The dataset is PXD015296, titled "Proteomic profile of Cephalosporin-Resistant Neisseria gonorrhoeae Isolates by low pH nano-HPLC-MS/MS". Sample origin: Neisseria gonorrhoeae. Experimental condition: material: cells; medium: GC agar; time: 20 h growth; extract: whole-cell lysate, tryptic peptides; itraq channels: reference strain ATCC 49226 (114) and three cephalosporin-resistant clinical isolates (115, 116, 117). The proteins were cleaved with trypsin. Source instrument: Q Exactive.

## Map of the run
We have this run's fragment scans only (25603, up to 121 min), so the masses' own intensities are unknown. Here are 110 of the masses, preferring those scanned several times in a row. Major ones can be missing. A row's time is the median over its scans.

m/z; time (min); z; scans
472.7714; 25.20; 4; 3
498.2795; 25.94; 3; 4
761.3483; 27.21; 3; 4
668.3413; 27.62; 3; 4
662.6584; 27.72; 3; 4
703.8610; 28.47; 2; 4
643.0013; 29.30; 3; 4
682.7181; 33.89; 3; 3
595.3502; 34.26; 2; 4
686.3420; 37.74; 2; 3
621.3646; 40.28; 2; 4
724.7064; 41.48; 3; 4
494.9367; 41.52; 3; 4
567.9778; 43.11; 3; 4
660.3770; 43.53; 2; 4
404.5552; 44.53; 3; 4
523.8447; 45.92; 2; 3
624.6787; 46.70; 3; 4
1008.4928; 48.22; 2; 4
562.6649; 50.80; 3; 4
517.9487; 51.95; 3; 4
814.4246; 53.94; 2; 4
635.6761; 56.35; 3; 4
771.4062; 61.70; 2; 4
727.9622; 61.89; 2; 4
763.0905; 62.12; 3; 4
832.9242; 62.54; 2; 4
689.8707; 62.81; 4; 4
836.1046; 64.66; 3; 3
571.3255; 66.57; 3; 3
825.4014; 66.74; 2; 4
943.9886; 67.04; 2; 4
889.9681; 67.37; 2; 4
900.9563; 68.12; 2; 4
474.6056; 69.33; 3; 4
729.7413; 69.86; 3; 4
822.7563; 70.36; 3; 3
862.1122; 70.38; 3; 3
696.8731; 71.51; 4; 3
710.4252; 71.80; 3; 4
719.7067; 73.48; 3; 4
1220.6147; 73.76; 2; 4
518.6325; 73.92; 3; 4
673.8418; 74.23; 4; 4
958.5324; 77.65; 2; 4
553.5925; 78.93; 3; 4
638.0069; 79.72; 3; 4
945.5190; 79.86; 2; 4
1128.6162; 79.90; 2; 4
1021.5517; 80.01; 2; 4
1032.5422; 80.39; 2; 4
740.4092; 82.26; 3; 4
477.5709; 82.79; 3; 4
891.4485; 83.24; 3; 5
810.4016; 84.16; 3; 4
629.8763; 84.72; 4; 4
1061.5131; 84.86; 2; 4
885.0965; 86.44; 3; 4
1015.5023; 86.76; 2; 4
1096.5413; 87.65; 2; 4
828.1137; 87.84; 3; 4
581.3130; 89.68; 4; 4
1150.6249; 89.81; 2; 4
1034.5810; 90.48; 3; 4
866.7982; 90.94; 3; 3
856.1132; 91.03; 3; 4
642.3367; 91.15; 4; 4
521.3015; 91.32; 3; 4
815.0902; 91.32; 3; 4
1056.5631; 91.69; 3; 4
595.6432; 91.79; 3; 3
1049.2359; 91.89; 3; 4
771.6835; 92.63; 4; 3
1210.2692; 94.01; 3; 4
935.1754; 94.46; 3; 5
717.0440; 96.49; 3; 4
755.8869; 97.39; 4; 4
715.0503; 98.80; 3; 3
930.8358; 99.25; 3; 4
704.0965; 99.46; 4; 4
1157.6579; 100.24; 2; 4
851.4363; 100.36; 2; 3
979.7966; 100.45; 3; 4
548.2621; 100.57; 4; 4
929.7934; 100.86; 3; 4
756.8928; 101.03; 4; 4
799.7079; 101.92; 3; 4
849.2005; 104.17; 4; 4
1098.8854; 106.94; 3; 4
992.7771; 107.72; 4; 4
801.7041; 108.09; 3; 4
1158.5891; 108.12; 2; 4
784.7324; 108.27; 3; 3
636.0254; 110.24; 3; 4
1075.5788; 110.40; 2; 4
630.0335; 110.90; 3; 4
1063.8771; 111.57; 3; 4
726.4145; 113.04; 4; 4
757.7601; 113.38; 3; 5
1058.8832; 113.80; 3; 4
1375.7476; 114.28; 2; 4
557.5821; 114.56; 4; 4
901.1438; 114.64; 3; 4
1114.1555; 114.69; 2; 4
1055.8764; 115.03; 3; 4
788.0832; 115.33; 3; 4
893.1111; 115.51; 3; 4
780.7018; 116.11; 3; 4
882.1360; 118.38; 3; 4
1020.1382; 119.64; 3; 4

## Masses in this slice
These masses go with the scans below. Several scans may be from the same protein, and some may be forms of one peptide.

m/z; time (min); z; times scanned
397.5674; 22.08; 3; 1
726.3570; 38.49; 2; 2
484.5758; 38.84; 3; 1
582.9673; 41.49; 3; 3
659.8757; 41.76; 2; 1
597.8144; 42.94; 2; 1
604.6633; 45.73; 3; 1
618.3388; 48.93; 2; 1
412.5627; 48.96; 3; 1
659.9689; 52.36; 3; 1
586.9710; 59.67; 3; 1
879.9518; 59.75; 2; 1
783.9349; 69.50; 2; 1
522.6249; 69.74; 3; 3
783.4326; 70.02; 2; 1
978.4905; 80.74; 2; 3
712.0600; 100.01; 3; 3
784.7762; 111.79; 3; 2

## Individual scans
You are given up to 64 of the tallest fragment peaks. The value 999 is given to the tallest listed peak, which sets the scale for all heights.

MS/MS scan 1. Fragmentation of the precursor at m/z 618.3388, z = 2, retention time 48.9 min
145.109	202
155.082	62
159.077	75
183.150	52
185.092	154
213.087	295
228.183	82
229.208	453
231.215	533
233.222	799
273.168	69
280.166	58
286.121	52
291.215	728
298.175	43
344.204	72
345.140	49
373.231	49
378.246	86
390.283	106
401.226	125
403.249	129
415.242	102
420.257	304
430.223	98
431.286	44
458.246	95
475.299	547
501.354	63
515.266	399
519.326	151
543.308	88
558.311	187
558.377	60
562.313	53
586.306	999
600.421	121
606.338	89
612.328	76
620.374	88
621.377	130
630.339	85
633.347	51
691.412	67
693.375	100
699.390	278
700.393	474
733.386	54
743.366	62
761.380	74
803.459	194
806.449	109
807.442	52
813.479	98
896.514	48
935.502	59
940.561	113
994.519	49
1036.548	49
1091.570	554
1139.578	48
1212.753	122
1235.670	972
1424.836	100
Assignment: (itraq4)-PGMLSMPSK(itraq4)
Reliability: confident
Competing matches: none in contention
From: KfrC (ESCNG_190003, D5K9J2)
Fragment assignments: whole tag at 145.109 | y1 at 291.215 | y2 at 378.246 | b3 at 430.223 | y3 at 475.299 | b4 at 543.308 | y4 at 606.338 | b5-H2O at 612.328 | b5 at 630.339 | y5 at 693.375 | a6 at 733.386 | b6-H2O at 743.366 | b6 at 761.380 | y6 at 806.449 | y8 at 994.519 | p at 1235.670

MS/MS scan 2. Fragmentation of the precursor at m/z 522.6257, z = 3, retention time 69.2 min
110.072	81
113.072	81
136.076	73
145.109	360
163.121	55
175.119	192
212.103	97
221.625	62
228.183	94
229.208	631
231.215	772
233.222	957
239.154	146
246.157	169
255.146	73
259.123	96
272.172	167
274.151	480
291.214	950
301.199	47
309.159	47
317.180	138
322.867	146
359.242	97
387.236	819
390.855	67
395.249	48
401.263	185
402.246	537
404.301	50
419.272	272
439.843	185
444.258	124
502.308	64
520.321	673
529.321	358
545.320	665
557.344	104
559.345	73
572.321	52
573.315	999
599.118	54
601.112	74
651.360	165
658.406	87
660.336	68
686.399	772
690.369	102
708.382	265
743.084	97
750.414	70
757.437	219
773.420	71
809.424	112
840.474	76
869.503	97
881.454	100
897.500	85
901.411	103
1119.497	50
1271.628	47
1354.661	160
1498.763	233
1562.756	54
Assignment: (itraq4)-ELWLATGMTQK(itraq4)
Reliability: confident
Competing matches: none in contention
From: KorC (ESCNG_190008, D5K9I7)
Fragment assignments: whole tag at 145.109 | a1 at 246.157 | b1 at 274.151 | y1 at 291.214 | y4-H2O^2+ at 317.180 | a2 at 359.242 | b2 at 387.236 | y2-H2O at 401.263 | y2-NH3 at 402.246 | y2 at 419.272 | y3-H2O at 502.308 | y3 at 520.321 | a3 at 545.320 | b3 at 573.315 | y4 at 651.360 | a4 at 658.406 | b4 at 686.399 | y5-H2O at 690.369 | y5 at 708.382 | b5 at 757.437 | y6 at 809.424 | b6-H2O at 840.474 | b7-H2O at 897.500

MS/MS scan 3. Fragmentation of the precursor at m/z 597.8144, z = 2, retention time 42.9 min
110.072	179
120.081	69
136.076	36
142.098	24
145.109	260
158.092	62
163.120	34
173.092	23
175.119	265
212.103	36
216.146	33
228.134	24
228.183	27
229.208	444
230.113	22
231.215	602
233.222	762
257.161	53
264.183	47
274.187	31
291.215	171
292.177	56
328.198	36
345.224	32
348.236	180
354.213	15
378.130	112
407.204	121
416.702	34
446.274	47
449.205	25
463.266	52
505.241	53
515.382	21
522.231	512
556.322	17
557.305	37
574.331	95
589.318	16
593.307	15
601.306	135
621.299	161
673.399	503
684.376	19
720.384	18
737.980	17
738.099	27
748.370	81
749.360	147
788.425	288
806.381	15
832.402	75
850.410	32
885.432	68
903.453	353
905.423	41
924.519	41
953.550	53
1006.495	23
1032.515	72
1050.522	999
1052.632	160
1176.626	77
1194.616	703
Assignment: (itraq4)-FDDVQTAVR
Reliability: confident
Competing matches: none in contention
From: KfrC (ESCNG_190003, D5K9J2)
Fragment assignments: Imm-F at 120.081 | whole tag at 145.109 | y1-NH3 at 158.092 | y1 at 175.119 | y2-NH3 at 257.161 | a1 at 264.183 | y2 at 274.187 | b1 at 292.177 | y3-NH3 at 328.198 | y3 at 345.224 | b2 at 407.204 | y4 at 446.274 | b3 at 522.231 | y5-H2O at 556.322 | y5-NH3 at 557.305 | y5 at 574.331 | a4 at 593.307 | b4 at 621.299 | y6 at 673.399 | b5 at 749.360 | y7 at 788.425 | b6-H2O at 832.402 | b6 at 850.410 | y8 at 903.453 | p at 1194.616

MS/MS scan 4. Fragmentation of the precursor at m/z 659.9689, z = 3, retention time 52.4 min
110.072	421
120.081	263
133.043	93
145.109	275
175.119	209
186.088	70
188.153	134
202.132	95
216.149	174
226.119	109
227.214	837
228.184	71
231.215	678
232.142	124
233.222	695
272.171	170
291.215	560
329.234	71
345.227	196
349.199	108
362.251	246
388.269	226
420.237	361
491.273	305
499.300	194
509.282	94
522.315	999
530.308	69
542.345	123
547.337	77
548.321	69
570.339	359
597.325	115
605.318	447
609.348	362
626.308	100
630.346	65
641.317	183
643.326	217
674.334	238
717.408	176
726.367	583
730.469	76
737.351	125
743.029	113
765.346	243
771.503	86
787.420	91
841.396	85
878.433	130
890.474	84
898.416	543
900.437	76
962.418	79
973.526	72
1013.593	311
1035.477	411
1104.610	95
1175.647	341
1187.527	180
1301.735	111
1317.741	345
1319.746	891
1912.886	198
Assignment: no peptide assigned
Some peaks fit a peptide that may have been co-isolated: (itraq4)-GFAANC(cam)LHGDM(ox)PQGWR (3+, m/z 659.64): y1 at 175.119 | b2 at 349.199 | b3 at 420.237 | b4 at 491.273 | b5 at 605.318 | b6 at 765.346 | b7 at 878.433 | y8 at 962.418

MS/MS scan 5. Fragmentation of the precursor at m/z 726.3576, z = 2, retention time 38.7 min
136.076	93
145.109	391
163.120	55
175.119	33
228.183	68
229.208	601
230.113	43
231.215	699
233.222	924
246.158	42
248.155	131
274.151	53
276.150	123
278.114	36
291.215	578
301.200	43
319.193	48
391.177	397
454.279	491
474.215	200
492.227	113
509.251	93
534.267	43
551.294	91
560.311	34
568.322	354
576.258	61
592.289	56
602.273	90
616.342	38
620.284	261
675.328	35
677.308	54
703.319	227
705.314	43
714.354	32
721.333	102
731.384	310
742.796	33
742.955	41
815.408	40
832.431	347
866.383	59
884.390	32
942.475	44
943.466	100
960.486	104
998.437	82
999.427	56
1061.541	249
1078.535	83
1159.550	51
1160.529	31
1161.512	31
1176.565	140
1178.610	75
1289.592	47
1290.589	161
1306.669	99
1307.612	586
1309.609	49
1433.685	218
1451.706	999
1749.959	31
Assignment: (itraq4)-MDTQTYNYK(itraq4)
Reliability: confident
Competing matches: none in contention
From: cytochrome-c oxidase (ccoN, A0AAX2TQY6)
Fragment assignments: Imm-Y at 136.076 | whole tag at 145.109 | internal-TQ at 230.113 | a1 at 248.155 | b1 at 276.150 | internal-YN at 278.114 | y1 at 291.215 | b2 at 391.177 | y2 at 454.279 | b3-H2O at 474.215 | b3 at 492.227 | y3-NH3 at 551.294 | y3 at 568.322 | a4 at 592.289 | b4-H2O at 602.273 | b4 at 620.284 | b5-H2O at 703.319 | y4-NH3 at 714.354 | b5 at 721.333 | y4 at 731.384 | y5-NH3 at 815.408 | y5 at 832.431 | b6-H2O at 866.383 | b6 at 884.390 | y6-H2O at 942.475 | y6-NH3 at 943.466 | y6 at 960.486 | b7 at 998.437 | y7 at 1061.541 | y8-NH3 at 1159.550 | b8 at 1161.512 | y8 at 1176.565 | p at 1451.706

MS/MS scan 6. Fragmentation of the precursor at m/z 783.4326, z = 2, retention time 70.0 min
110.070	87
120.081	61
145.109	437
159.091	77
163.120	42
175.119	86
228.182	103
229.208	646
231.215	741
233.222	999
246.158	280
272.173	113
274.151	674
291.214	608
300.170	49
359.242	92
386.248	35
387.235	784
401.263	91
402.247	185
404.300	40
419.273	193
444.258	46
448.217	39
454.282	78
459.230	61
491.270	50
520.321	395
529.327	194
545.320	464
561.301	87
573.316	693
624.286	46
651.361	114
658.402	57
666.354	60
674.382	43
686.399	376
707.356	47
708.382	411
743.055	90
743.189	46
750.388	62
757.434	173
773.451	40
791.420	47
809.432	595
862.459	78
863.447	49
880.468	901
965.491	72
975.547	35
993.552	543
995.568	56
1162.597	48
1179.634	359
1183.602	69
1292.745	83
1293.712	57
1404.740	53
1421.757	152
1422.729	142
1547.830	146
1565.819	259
The same neutral mass as scan 2, at another charge. Shared peaks include scan 2's b4, b5, y1, y2, y3, y4, y5 and y6.
Assignment: (itraq4)-ELWLATGMTQK(itraq4)
Reliability: confident
Competing matches: none in contention
From: KorC (ESCNG_190008, D5K9I7)
Fragment assignments: whole tag at 145.109 | Imm-W at 159.091 | a1 at 246.158 | internal-LW-CO at 272.173 | b1 at 274.151 | y1 at 291.214 | internal-LW at 300.170 | a2 at 359.242 | b2 at 387.235 | y2-H2O at 401.263 | y2-NH3 at 402.247 | y2 at 419.273 | y3 at 520.321 | a3 at 545.320 | b3 at 573.316 | y4 at 651.361 | a4 at 658.402 | b4 at 686.399 | y5 at 708.382 | b5 at 757.434 | y6-H2O at 791.420 | y6 at 809.432 | y7-H2O at 862.459 | y7-NH3 at 863.447 | y7 at 880.468 | y8-H2O at 975.547 | y8 at 993.552 | y9-NH3 at 1162.597 | y9 at 1179.634

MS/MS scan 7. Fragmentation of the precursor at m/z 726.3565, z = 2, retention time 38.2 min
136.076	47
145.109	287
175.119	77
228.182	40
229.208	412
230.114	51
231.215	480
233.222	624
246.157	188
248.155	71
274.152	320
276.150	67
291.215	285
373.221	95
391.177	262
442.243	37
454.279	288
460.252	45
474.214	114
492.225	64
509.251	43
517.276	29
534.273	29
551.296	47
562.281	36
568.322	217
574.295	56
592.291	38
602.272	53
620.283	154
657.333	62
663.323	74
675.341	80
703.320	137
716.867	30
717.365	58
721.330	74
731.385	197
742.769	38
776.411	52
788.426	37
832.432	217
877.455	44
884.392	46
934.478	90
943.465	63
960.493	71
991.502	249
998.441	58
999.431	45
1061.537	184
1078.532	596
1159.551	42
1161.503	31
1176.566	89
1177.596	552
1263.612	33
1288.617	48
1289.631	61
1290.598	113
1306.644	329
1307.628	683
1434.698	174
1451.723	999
Same precursor as scan 5. Recurring here: that scan's y1, y2, y3, y4, y5, y6, y7 and y8.
Assignment: (itraq4)-MDTQTYNYK(itraq4)
Reliability: confident
Competing matches: none in contention
From: cytochrome-c oxidase (ccoN, A0AAX2TQY6)
Fragment assignments: Imm-Y at 136.076 | whole tag at 145.109 | a1 at 248.155 | b1 at 276.150 | y1 at 291.215 | b2 at 391.177 | y2 at 454.279 | b3-H2O at 474.214 | b3 at 492.225 | y3-NH3 at 551.296 | y3 at 568.322 | a4 at 592.291 | b4-H2O at 602.272 | b4 at 620.283 | b5-H2O at 703.320 | b5 at 721.330 | y4 at 731.385 | y5 at 832.432 | b6 at 884.392 | y6-NH3 at 943.465 | y6 at 960.493 | b7 at 998.441 | y7 at 1061.537 | b8 at 1161.503 | y8 at 1176.566
Likely also present: (itraq4)-EVSGGTITQQMR (2+, m/z 725.88): y1 at 175.119 | b2 at 373.221 | b3 at 460.252 | b4 at 517.276 | y4 at 562.281 | b5 at 574.295 | y5 at 663.323 | b6 at 675.341 | y6 at 776.411 | b7 at 788.426 | y7 at 877.455 | y8 at 934.478 | y9 at 991.502 | y10 at 1078.532 | y11 at 1177.596

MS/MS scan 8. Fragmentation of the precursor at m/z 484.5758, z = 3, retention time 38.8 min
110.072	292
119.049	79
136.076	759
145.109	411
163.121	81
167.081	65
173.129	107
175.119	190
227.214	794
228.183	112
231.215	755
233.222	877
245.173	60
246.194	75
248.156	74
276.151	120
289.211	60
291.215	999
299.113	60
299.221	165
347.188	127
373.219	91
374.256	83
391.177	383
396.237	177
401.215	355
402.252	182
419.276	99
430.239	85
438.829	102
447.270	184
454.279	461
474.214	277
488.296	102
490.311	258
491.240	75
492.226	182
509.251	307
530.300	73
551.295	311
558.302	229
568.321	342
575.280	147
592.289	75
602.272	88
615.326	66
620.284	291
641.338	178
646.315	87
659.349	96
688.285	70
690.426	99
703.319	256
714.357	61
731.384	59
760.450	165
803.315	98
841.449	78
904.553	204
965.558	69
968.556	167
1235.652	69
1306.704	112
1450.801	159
Same neutral mass as scan 5, at another charge and at about the same time. Shared peaks include scan 5's b1, b2, b3, b4, y1, y2, y3 and y4.
Assignment: (itraq4)-MDTQTYNYK(itraq4)
Reliability: confident
Competing matches: none in contention
From: cytochrome-c oxidase (ccoN, A0AAX2TQY6)
Fragment assignments: Imm-Y at 136.076 | whole tag at 145.109 | a1 at 248.156 | b1 at 276.151 | y1 at 291.215 | b2 at 391.177 | y2 at 454.279 | b3-H2O at 474.214 | b3 at 492.226 | y3-NH3 at 551.295 | y3 at 568.321 | a4 at 592.289 | b4-H2O at 602.272 | b4 at 620.284 | b5-H2O at 703.319 | y4-NH3 at 714.357 | y4 at 731.384

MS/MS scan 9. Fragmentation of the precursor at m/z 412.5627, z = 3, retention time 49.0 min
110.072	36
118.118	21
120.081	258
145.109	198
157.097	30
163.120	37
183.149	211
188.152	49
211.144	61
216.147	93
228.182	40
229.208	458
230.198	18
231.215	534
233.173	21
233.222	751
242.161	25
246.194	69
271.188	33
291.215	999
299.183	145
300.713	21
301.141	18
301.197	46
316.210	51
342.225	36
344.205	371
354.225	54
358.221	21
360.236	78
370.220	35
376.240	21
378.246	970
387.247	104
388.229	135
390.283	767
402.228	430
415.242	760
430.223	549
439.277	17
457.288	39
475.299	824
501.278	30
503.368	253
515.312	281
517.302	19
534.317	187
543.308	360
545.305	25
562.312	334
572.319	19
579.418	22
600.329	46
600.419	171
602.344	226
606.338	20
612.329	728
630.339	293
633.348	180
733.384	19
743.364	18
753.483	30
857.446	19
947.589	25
The same neutral mass as scan 1, at another charge and at about the same time. Shared peaks include that scan's b3, b4, b5, y1, y2, y3 and y4.
Assignment: (itraq4)-PGMLSMPSK(itraq4)
Reliability: confident
Competing matches: none in contention
From: KfrC (ESCNG_190003, D5K9J2)
Fragment assignments: whole tag at 145.109 | b1 at 242.161 | a2 at 271.188 | y1 at 291.215 | b2 at 299.183 | y2-H2O at 360.236 | y2 at 378.246 | a3 at 402.228 | b3 at 430.223 | y3-H2O at 457.288 | y3 at 475.299 | a4 at 515.312 | b4 at 543.308 | a5 at 602.344 | y4 at 606.338 | b5-H2O at 612.329 | b5 at 630.339 | b6-H2O at 743.364

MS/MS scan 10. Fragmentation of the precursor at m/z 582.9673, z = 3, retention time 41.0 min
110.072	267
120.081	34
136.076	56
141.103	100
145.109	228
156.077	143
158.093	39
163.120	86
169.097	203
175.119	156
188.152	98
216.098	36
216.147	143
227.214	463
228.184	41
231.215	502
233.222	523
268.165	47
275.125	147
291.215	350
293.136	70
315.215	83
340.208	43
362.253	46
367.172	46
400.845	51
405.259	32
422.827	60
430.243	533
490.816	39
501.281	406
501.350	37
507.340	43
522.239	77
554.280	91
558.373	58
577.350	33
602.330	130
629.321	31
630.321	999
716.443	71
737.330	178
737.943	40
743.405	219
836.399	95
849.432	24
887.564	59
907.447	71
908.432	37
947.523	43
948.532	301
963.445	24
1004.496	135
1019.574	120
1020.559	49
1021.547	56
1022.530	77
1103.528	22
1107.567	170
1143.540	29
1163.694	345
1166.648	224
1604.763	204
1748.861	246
Assignment: (itraq4)-AVDAEIPAVSQTQHH
Reliability: confident
Competing matches: none in contention
From: cytochrome-c oxidase (ccoN, A0AAX2TQY6)
Fragment assignments: Imm-H at 110.072 | whole tag at 145.109 | y1 at 156.077 | a1 at 188.152 | b1 at 216.147 | internal-PAV at 268.165 | y2-H2O at 275.125 | y2 at 293.136 | b2 at 315.215 | internal-TQH at 367.172 | b3 at 430.243 | b4 at 501.281 | y4 at 522.239 | a5 at 602.330 | b5 at 630.321 | y6 at 737.330 | b6 at 743.405 | y7 at 836.399 | y8 at 907.447 | y9 at 1004.496

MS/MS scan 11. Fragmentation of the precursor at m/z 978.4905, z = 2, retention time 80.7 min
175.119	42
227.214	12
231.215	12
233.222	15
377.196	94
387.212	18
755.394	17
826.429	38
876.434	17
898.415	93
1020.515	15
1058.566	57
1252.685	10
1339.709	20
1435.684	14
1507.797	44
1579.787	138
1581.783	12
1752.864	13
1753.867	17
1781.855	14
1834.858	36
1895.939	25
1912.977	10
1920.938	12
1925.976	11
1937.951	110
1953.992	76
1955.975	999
Assignment: no reliable match

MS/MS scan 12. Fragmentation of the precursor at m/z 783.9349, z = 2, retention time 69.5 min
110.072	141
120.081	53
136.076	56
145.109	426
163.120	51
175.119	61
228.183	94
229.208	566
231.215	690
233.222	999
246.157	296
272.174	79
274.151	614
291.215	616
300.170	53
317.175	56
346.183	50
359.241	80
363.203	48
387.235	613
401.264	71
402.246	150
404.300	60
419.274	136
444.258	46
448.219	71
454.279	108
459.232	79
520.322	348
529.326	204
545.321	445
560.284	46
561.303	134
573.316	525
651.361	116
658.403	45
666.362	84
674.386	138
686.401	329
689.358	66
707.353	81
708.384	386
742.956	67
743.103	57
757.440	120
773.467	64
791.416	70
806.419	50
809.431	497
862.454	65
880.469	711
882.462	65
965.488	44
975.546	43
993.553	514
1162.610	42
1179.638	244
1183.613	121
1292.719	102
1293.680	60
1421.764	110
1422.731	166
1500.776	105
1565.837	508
Assignment: (itraq4)-ELWLATGMTQK(itraq4) picked at isotope +1
Reliability: confident
Competing matches: none in contention
From: KorC (ESCNG_190008, D5K9I7)
Fragment assignments: whole tag at 145.109 | a1 at 246.157 | internal-LW-CO at 272.174 | b1 at 274.151 | y1 at 291.215 | internal-LW at 300.170 | y5-NH3^2+ at 346.183 | a2 at 359.241 | b2 at 387.235 | y2-H2O at 401.264 | y2-NH3 at 402.246 | y2 at 419.274 | y3 at 520.322 | a3 at 545.321 | b3 at 573.316 | y4 at 651.361 | a4 at 658.403 | b4 at 686.401 | y5 at 708.384 | b5 at 757.440 | y6-H2O at 791.416 | y6 at 809.431 | y7-H2O at 862.454 | y7 at 880.469 | y8-H2O at 975.546 | y8 at 993.553 | y9-NH3 at 1162.610 | y9 at 1179.638 | y10 at 1292.719

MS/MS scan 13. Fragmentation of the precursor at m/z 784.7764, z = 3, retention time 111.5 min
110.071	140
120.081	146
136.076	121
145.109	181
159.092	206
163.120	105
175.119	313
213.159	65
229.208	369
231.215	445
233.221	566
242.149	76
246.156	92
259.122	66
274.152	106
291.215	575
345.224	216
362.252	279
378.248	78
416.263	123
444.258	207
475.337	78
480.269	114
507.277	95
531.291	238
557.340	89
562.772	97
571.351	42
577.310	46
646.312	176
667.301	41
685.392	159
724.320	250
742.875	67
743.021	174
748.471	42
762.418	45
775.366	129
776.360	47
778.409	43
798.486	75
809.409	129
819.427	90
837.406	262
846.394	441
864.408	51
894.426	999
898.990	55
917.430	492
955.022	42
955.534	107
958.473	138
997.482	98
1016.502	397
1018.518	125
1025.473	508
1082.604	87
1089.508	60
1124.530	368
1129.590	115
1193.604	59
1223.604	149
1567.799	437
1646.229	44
Assignment: no peptide assigned
Some peaks fit a peptide that may have been co-isolated: (itraq4)-TFNC(cam)GIGMVVIVAAEDADAVR (3+, m/z 784.73): y1 at 175.119 | y3 at 345.224 | y5 at 531.291 | y6 at 646.312 | b4 at 667.301 | b5 at 724.320 | b6 at 837.406 | y8 at 846.394 | b7 at 894.426 | y9 at 917.430 | y10 at 1016.502 | b8 at 1025.473 | b9 at 1124.530 | y11 at 1129.590 | b10 at 1223.604

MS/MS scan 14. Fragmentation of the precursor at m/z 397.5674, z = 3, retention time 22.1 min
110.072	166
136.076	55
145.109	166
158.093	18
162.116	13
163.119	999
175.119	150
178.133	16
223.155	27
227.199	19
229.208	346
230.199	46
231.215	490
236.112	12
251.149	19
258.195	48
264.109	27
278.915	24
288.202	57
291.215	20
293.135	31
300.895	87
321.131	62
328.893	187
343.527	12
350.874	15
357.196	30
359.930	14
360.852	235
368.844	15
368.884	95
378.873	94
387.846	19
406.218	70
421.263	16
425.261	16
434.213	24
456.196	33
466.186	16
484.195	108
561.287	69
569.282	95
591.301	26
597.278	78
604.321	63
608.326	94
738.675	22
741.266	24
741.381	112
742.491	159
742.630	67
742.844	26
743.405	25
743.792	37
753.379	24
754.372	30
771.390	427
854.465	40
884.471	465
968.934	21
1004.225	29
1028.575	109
Assignment: none found

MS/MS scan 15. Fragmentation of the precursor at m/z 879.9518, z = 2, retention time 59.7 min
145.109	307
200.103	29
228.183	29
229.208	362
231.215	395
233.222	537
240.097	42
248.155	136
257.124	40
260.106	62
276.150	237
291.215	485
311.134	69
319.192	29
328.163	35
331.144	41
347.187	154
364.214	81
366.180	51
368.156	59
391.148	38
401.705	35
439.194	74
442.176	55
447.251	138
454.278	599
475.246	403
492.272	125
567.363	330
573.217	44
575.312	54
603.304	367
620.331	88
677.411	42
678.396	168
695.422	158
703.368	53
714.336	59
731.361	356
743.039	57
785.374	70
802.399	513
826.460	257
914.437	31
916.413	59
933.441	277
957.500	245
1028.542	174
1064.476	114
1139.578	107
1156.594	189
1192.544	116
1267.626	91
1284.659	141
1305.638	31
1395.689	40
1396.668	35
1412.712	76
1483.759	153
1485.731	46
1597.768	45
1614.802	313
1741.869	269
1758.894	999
Assignment: (itraq4)-MAQQQAMMQLYK(itraq4)
Reliability: confident
Competing matches: none in contention
From: Membrane protein insertase YidC (yidC, Q5F4W6)
Fragment assignments: whole tag at 145.109 | internal-AQ at 200.103 | a1 at 248.155 | internal-QQ at 257.124 | internal-MQ at 260.106 | b1 at 276.150 | y1 at 291.215 | a2 at 319.192 | internal-AQQ at 328.163 | internal-QAM at 331.144 | b2 at 347.187 | internal-MMQ at 391.148 | a3 at 447.251 | y2 at 454.278 | b3 at 475.246 | y3 at 567.363 | a4 at 575.312 | b4 at 603.304 | y4-H2O at 677.411 | y4-NH3 at 678.396 | y4 at 695.422 | a5 at 703.368 | b5-NH3 at 714.336 | b5 at 731.361 | b6-NH3 at 785.374 | b6 at 802.399 | y5 at 826.460 | b7-NH3 at 916.413 | b7 at 933.441 | y6 at 957.500 | y7 at 1028.542 | b8 at 1064.476 | y8-NH3 at 1139.578 | y8 at 1156.594 | b9 at 1192.544 | y9-NH3 at 1267.626 | y9 at 1284.659 | y10-NH3 at 1395.689 | y10 at 1412.712 | y11 at 1483.759 | p at 1758.894

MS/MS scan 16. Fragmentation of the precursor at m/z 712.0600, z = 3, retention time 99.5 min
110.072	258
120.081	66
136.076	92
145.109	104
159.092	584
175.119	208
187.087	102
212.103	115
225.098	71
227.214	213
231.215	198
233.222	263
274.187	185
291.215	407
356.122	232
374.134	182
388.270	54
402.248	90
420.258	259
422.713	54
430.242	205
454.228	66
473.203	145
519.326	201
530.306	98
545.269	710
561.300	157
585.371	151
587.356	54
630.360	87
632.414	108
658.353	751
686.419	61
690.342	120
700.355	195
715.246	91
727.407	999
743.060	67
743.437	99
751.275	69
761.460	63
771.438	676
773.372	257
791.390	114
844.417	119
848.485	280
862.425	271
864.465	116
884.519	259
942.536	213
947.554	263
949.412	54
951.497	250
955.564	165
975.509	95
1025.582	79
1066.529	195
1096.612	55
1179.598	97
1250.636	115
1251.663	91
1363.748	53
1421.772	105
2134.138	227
Assignment: (itraq4)-GLDDLLLALDSHPNIEVR
Reliability: confident
Competing matches: none in contention
From: Phopholipase D-family protein (cls, A0AB74EGM5)
Fragment assignments: Imm-H at 110.072 | whole tag at 145.109 | y1 at 175.119 | internal-PN at 212.103 | internal-SH at 225.098 | y2 at 274.187 | a3 at 402.248 | b3 at 430.242 | internal-PNIE at 454.228 | b4 at 545.269 | y5 at 630.360 | b5 at 658.353 | y6 at 727.407 | a6 at 743.437 | b6 at 771.438 | y7 at 864.465 | b7 at 884.519 | y8 at 951.497 | b8 at 955.564 | y9 at 1066.529 | y10 at 1179.598 | y11 at 1250.636 | y12 at 1363.748
Likely also present: (itraq4)-TISDETALAM(ox)GLIENLQR (3+, m/z 712.37): y4 at 530.306 | b4 at 561.300 | b5 at 690.342 | b6 at 791.390 | b7 at 862.425 | y8 at 942.536 | b8 at 975.509

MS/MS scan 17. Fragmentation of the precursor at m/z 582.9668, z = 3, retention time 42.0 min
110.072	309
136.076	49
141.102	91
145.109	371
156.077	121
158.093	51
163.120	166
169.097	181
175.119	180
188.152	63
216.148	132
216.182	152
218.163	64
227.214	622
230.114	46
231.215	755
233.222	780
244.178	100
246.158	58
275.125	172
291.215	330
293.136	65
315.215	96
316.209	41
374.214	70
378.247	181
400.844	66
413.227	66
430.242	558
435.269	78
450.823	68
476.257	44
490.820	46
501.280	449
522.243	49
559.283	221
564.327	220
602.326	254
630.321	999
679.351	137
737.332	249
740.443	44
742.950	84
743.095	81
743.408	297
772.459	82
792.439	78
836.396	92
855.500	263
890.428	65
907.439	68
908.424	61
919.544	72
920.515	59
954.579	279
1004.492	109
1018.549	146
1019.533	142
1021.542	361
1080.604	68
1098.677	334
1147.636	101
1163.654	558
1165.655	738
The same precursor as scan 10. Shared peaks include that scan's b6, y1, y2, y4, y6, y7, y8 and y9.
Assignment: (itraq4)-AVDAEIPAVSQTQHH
Reliability: confident
Competing matches: none in contention
From: cytochrome-c oxidase (ccoN, A0AAX2TQY6)
Fragment assignments: Imm-H at 110.072 | whole tag at 145.109 | y1 at 156.077 | a1 at 188.152 | b1 at 216.148 | y2-H2O at 275.125 | y2 at 293.136 | b2 at 315.215 | b3 at 430.242 | b4 at 501.280 | y4 at 522.243 | a5 at 602.326 | b5 at 630.321 | y6 at 737.332 | b6 at 743.408 | y7 at 836.396 | y8 at 907.439 | y9 at 1004.492

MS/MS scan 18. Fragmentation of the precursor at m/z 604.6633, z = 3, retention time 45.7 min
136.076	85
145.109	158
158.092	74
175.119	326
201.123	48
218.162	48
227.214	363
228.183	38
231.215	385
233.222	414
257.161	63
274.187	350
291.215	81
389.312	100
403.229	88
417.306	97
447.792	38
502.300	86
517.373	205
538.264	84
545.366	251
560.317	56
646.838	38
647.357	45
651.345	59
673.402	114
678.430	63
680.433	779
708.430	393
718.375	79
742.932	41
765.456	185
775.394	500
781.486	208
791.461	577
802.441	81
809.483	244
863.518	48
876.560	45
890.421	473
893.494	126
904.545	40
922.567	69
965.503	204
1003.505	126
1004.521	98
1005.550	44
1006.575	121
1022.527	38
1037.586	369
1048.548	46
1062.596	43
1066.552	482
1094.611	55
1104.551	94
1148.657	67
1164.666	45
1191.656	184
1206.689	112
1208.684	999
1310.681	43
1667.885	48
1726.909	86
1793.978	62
Assignment: (itraq4)-K(itraq4)QYTLN(deam)GDTVEVR
Reliability: confident
Competing matches: none in contention
From: Membrane protein insertase YidC (yidC, Q5F4W6)
Fragment assignments: Imm-Y at 136.076 | whole tag at 145.109 | y1-NH3 at 158.092 | y1 at 175.119 | internal-TV at 201.123 | y2-NH3 at 257.161 | y2 at 274.187 | a1 at 389.312 | y3 at 403.229 | b1 at 417.306 | y4 at 502.300 | a2 at 517.373 | b2 at 545.366 | b9-H2O^2+ at 646.838 | a3 at 680.433 | b3 at 708.430 | y6 at 718.375 | y7 at 775.394 | a4 at 781.486 | b4-H2O at 791.461 | b4 at 809.483 | y8 at 890.421 | b5-H2O at 904.545 | b5 at 922.567 | y9 at 1003.505 | b6 at 1037.586 | b7 at 1094.611 | y10 at 1104.551 | b9 at 1310.681

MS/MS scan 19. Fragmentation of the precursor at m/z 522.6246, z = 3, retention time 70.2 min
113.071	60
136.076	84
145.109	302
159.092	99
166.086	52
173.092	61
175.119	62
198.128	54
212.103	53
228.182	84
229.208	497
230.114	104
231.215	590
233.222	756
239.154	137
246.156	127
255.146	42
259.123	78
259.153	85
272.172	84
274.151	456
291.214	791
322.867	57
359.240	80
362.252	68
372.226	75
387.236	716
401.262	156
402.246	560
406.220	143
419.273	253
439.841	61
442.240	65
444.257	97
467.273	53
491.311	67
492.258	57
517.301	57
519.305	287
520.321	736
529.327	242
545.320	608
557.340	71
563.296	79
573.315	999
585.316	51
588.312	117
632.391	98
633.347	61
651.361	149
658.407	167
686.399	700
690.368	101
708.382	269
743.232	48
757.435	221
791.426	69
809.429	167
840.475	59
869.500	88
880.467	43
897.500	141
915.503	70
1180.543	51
The same neutral mass as scan 6, at another charge and at about the same time. The peaks in common include that scan's b5, y1, y2, y3, y4, y5, y6 and y7.
Assignment: (itraq4)-ELWLATGMTQK(itraq4)
Reliability: confident
Competing matches: none in contention
From: KorC (ESCNG_190008, D5K9I7)
Fragment assignments: whole tag at 145.109 | Imm-W at 159.092 | internal-AT at 173.092 | internal-TQ-H2O at 212.103 | internal-TQ at 230.114 | a1 at 246.156 | b1 at 274.151 | y1 at 291.214 | a2 at 359.240 | b2 at 387.236 | y2-H2O at 401.262 | y2-NH3 at 402.246 | y2 at 419.273 | y3 at 520.321 | a3 at 545.320 | b3 at 573.315 | y4-H2O at 633.347 | y4 at 651.361 | a4 at 658.407 | b4 at 686.399 | y5-H2O at 690.368 | y5 at 708.382 | b5 at 757.435 | y6-H2O at 791.426 | y6 at 809.429 | b6-H2O at 840.475 | y7 at 880.467 | b7-H2O at 897.500 | b7 at 915.503

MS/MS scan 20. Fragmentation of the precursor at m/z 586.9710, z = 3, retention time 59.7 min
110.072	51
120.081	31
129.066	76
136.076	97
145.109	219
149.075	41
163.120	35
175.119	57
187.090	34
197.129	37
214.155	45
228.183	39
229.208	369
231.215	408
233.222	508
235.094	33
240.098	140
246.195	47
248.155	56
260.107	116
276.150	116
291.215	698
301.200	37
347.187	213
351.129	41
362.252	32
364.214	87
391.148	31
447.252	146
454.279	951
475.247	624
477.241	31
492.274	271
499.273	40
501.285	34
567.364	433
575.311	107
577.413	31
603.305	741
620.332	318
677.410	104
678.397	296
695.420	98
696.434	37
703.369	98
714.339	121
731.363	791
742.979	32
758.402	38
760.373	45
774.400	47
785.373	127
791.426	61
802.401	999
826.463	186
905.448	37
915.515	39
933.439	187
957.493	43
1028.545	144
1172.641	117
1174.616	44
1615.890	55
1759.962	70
Same neutral mass as scan 15, at another charge and at about the same time. The peaks in common include that scan's b6, b7, y1, y2, y3, y4, y5 and y7.
Assignment: (itraq4)-MAQQQAMMQLYK(itraq4)
Reliability: confident
Competing matches: none in contention
From: Membrane protein insertase YidC (yidC, Q5F4W6)
Fragment assignments: Imm-Y at 136.076 | whole tag at 145.109 | a1 at 248.155 | internal-MQ at 260.107 | b1 at 276.150 | y1 at 291.215 | b2 at 347.187 | internal-MMQ at 391.148 | a3 at 447.252 | y2 at 454.279 | b3 at 475.247 | y3 at 567.364 | a4 at 575.311 | b4 at 603.305 | y4-H2O at 677.410 | y4-NH3 at 678.397 | y4 at 695.420 | a5 at 703.369 | b5-NH3 at 714.339 | b5 at 731.363 | b6-NH3 at 785.373 | b6 at 802.401 | y5 at 826.463 | a7 at 905.448 | b7 at 933.439 | y7 at 1028.545

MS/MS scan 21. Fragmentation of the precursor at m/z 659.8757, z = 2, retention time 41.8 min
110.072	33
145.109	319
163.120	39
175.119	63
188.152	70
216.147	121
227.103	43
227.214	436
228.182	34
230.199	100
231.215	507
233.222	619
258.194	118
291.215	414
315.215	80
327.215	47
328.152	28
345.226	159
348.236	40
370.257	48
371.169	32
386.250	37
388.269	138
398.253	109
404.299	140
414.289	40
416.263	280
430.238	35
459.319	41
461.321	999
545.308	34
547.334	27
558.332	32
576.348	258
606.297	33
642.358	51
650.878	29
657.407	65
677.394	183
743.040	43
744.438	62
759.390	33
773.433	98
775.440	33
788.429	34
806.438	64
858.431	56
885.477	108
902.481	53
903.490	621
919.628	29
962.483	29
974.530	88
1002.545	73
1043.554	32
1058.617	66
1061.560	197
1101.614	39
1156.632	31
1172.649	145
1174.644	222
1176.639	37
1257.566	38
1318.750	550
Assignment: (itraq4)-LSAPETN(deam)GLK(itraq4)
Reliability: confident
Competing matches: none in contention
From: Membrane protein insertase YidC (yidC, Q5F4W6)
Fragment assignments: whole tag at 145.109 | internal-PE at 227.103 | a1 at 230.199 | b1 at 258.194 | y1 at 291.215 | b2-H2O at 327.215 | internal-PET at 328.152 | b2 at 345.226 | a3 at 388.269 | b3-H2O at 398.253 | y2 at 404.299 | b3 at 416.263 | y3 at 461.321 | y4 at 576.348 | b5 at 642.358 | y5 at 677.394 | y6-H2O at 788.429 | y6 at 806.438 | b7 at 858.431 | y7-H2O at 885.477 | y7 at 903.490 | y8 at 974.530 | y9-H2O at 1043.554 | y9 at 1061.560 | p at 1318.750

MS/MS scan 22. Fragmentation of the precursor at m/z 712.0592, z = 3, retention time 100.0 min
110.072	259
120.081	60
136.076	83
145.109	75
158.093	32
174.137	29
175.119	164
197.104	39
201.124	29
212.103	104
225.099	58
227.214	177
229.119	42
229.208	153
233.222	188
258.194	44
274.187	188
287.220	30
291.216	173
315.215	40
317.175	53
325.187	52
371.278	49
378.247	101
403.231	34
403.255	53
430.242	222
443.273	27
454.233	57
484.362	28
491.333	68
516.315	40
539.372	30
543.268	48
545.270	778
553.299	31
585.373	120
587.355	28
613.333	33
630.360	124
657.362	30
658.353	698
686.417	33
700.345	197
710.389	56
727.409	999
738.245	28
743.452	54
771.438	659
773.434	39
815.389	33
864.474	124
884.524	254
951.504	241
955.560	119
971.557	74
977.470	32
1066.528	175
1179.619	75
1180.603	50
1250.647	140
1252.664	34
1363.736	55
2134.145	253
Same precursor as scan 16. Shared peaks include scan 16's y5, y6, y7, y8, y9, y10, y11 and y12.
Assignment: (itraq4)-GLDDLLLALDSHPNIEVR
Reliability: confident
Competing matches: none in contention
From: Phopholipase D-family protein (cls, A0AB74EGM5)
Fragment assignments: Imm-H at 110.072 | whole tag at 145.109 | y1-NH3 at 158.093 | a1 at 174.137 | y1 at 175.119 | internal-SH-CO at 197.104 | internal-LD-CO at 201.124 | internal-PN at 212.103 | internal-SH at 225.099 | internal-LD at 229.119 | y2 at 274.187 | a2 at 287.220 | b2 at 315.215 | internal-PNI at 325.187 | y3 at 403.231 | b3 at 430.242 | internal-PNIE at 454.233 | y4 at 516.315 | b4 at 545.270 | internal-PNIEV at 553.299 | y5-NH3 at 613.333 | y5 at 630.360 | b5 at 658.353 | y6-NH3 at 710.389 | y6 at 727.409 | b6 at 771.438 | y7 at 864.474 | b7 at 884.524 | y8 at 951.504 | b8 at 955.560 | y9 at 1066.528 | y10 at 1179.619 | y11 at 1250.647 | y12 at 1363.736

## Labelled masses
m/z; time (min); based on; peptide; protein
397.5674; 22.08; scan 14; unknown; -
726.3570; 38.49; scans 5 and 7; (itraq4)-MDTQTYNYK(itraq4); ccoN
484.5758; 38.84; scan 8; (itraq4)-MDTQTYNYK(itraq4); ccoN
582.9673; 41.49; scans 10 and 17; (itraq4)-AVDAEIPAVSQTQHH; ccoN
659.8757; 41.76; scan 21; (itraq4)-LSAPETN(deam)GLK(itraq4); yidC
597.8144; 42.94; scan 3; (itraq4)-FDDVQTAVR; KfrC (D5K9J2)
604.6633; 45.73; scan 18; (itraq4)-K(itraq4)QYTLN(deam)GDTVEVR; yidC
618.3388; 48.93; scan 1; (itraq4)-PGMLSMPSK(itraq4); KfrC (D5K9J2)
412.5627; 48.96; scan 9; (itraq4)-PGMLSMPSK(itraq4); KfrC (D5K9J2)
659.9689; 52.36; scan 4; unknown; -
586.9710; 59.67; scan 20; (itraq4)-MAQQQAMMQLYK(itraq4); yidC
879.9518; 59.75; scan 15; (itraq4)-MAQQQAMMQLYK(itraq4); yidC
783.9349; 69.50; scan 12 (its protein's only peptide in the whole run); (itraq4)-ELWLATGMTQK(itraq4) picked at isotope +1; KorC (D5K9I7) (rests on one peptide)
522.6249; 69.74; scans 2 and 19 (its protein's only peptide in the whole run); (itraq4)-ELWLATGMTQK(itraq4); KorC (D5K9I7) (rests on one peptide)
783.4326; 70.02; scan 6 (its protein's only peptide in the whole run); (itraq4)-ELWLATGMTQK(itraq4); KorC (D5K9I7) (rests on one peptide)
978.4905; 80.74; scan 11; unknown; -
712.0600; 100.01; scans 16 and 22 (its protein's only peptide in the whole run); (itraq4)-GLDDLLLALDSHPNIEVR; cls (rests on one peptide)
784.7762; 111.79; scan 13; unknown; -

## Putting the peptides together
- Scans 1, 3 and 9: 2 peptides of KfrC (ESCNG_190003, D5K9J2). These scans cover residues 73-81 and 139-147 of its 178 residues.
- Scans 5, 7, 8, 10 and 17: 2 peptides of cytochrome-c oxidase (ccoN, A0AAX2TQY6). These scans cover residues 5-13 and 467-481 of its 481 residues.
- Scans 15, 18, 20 and 21: 3 peptides of Membrane protein insertase YidC (yidC, Q5F4W6). These scans cover residues 128-150 and 402-413 of its 545 residues.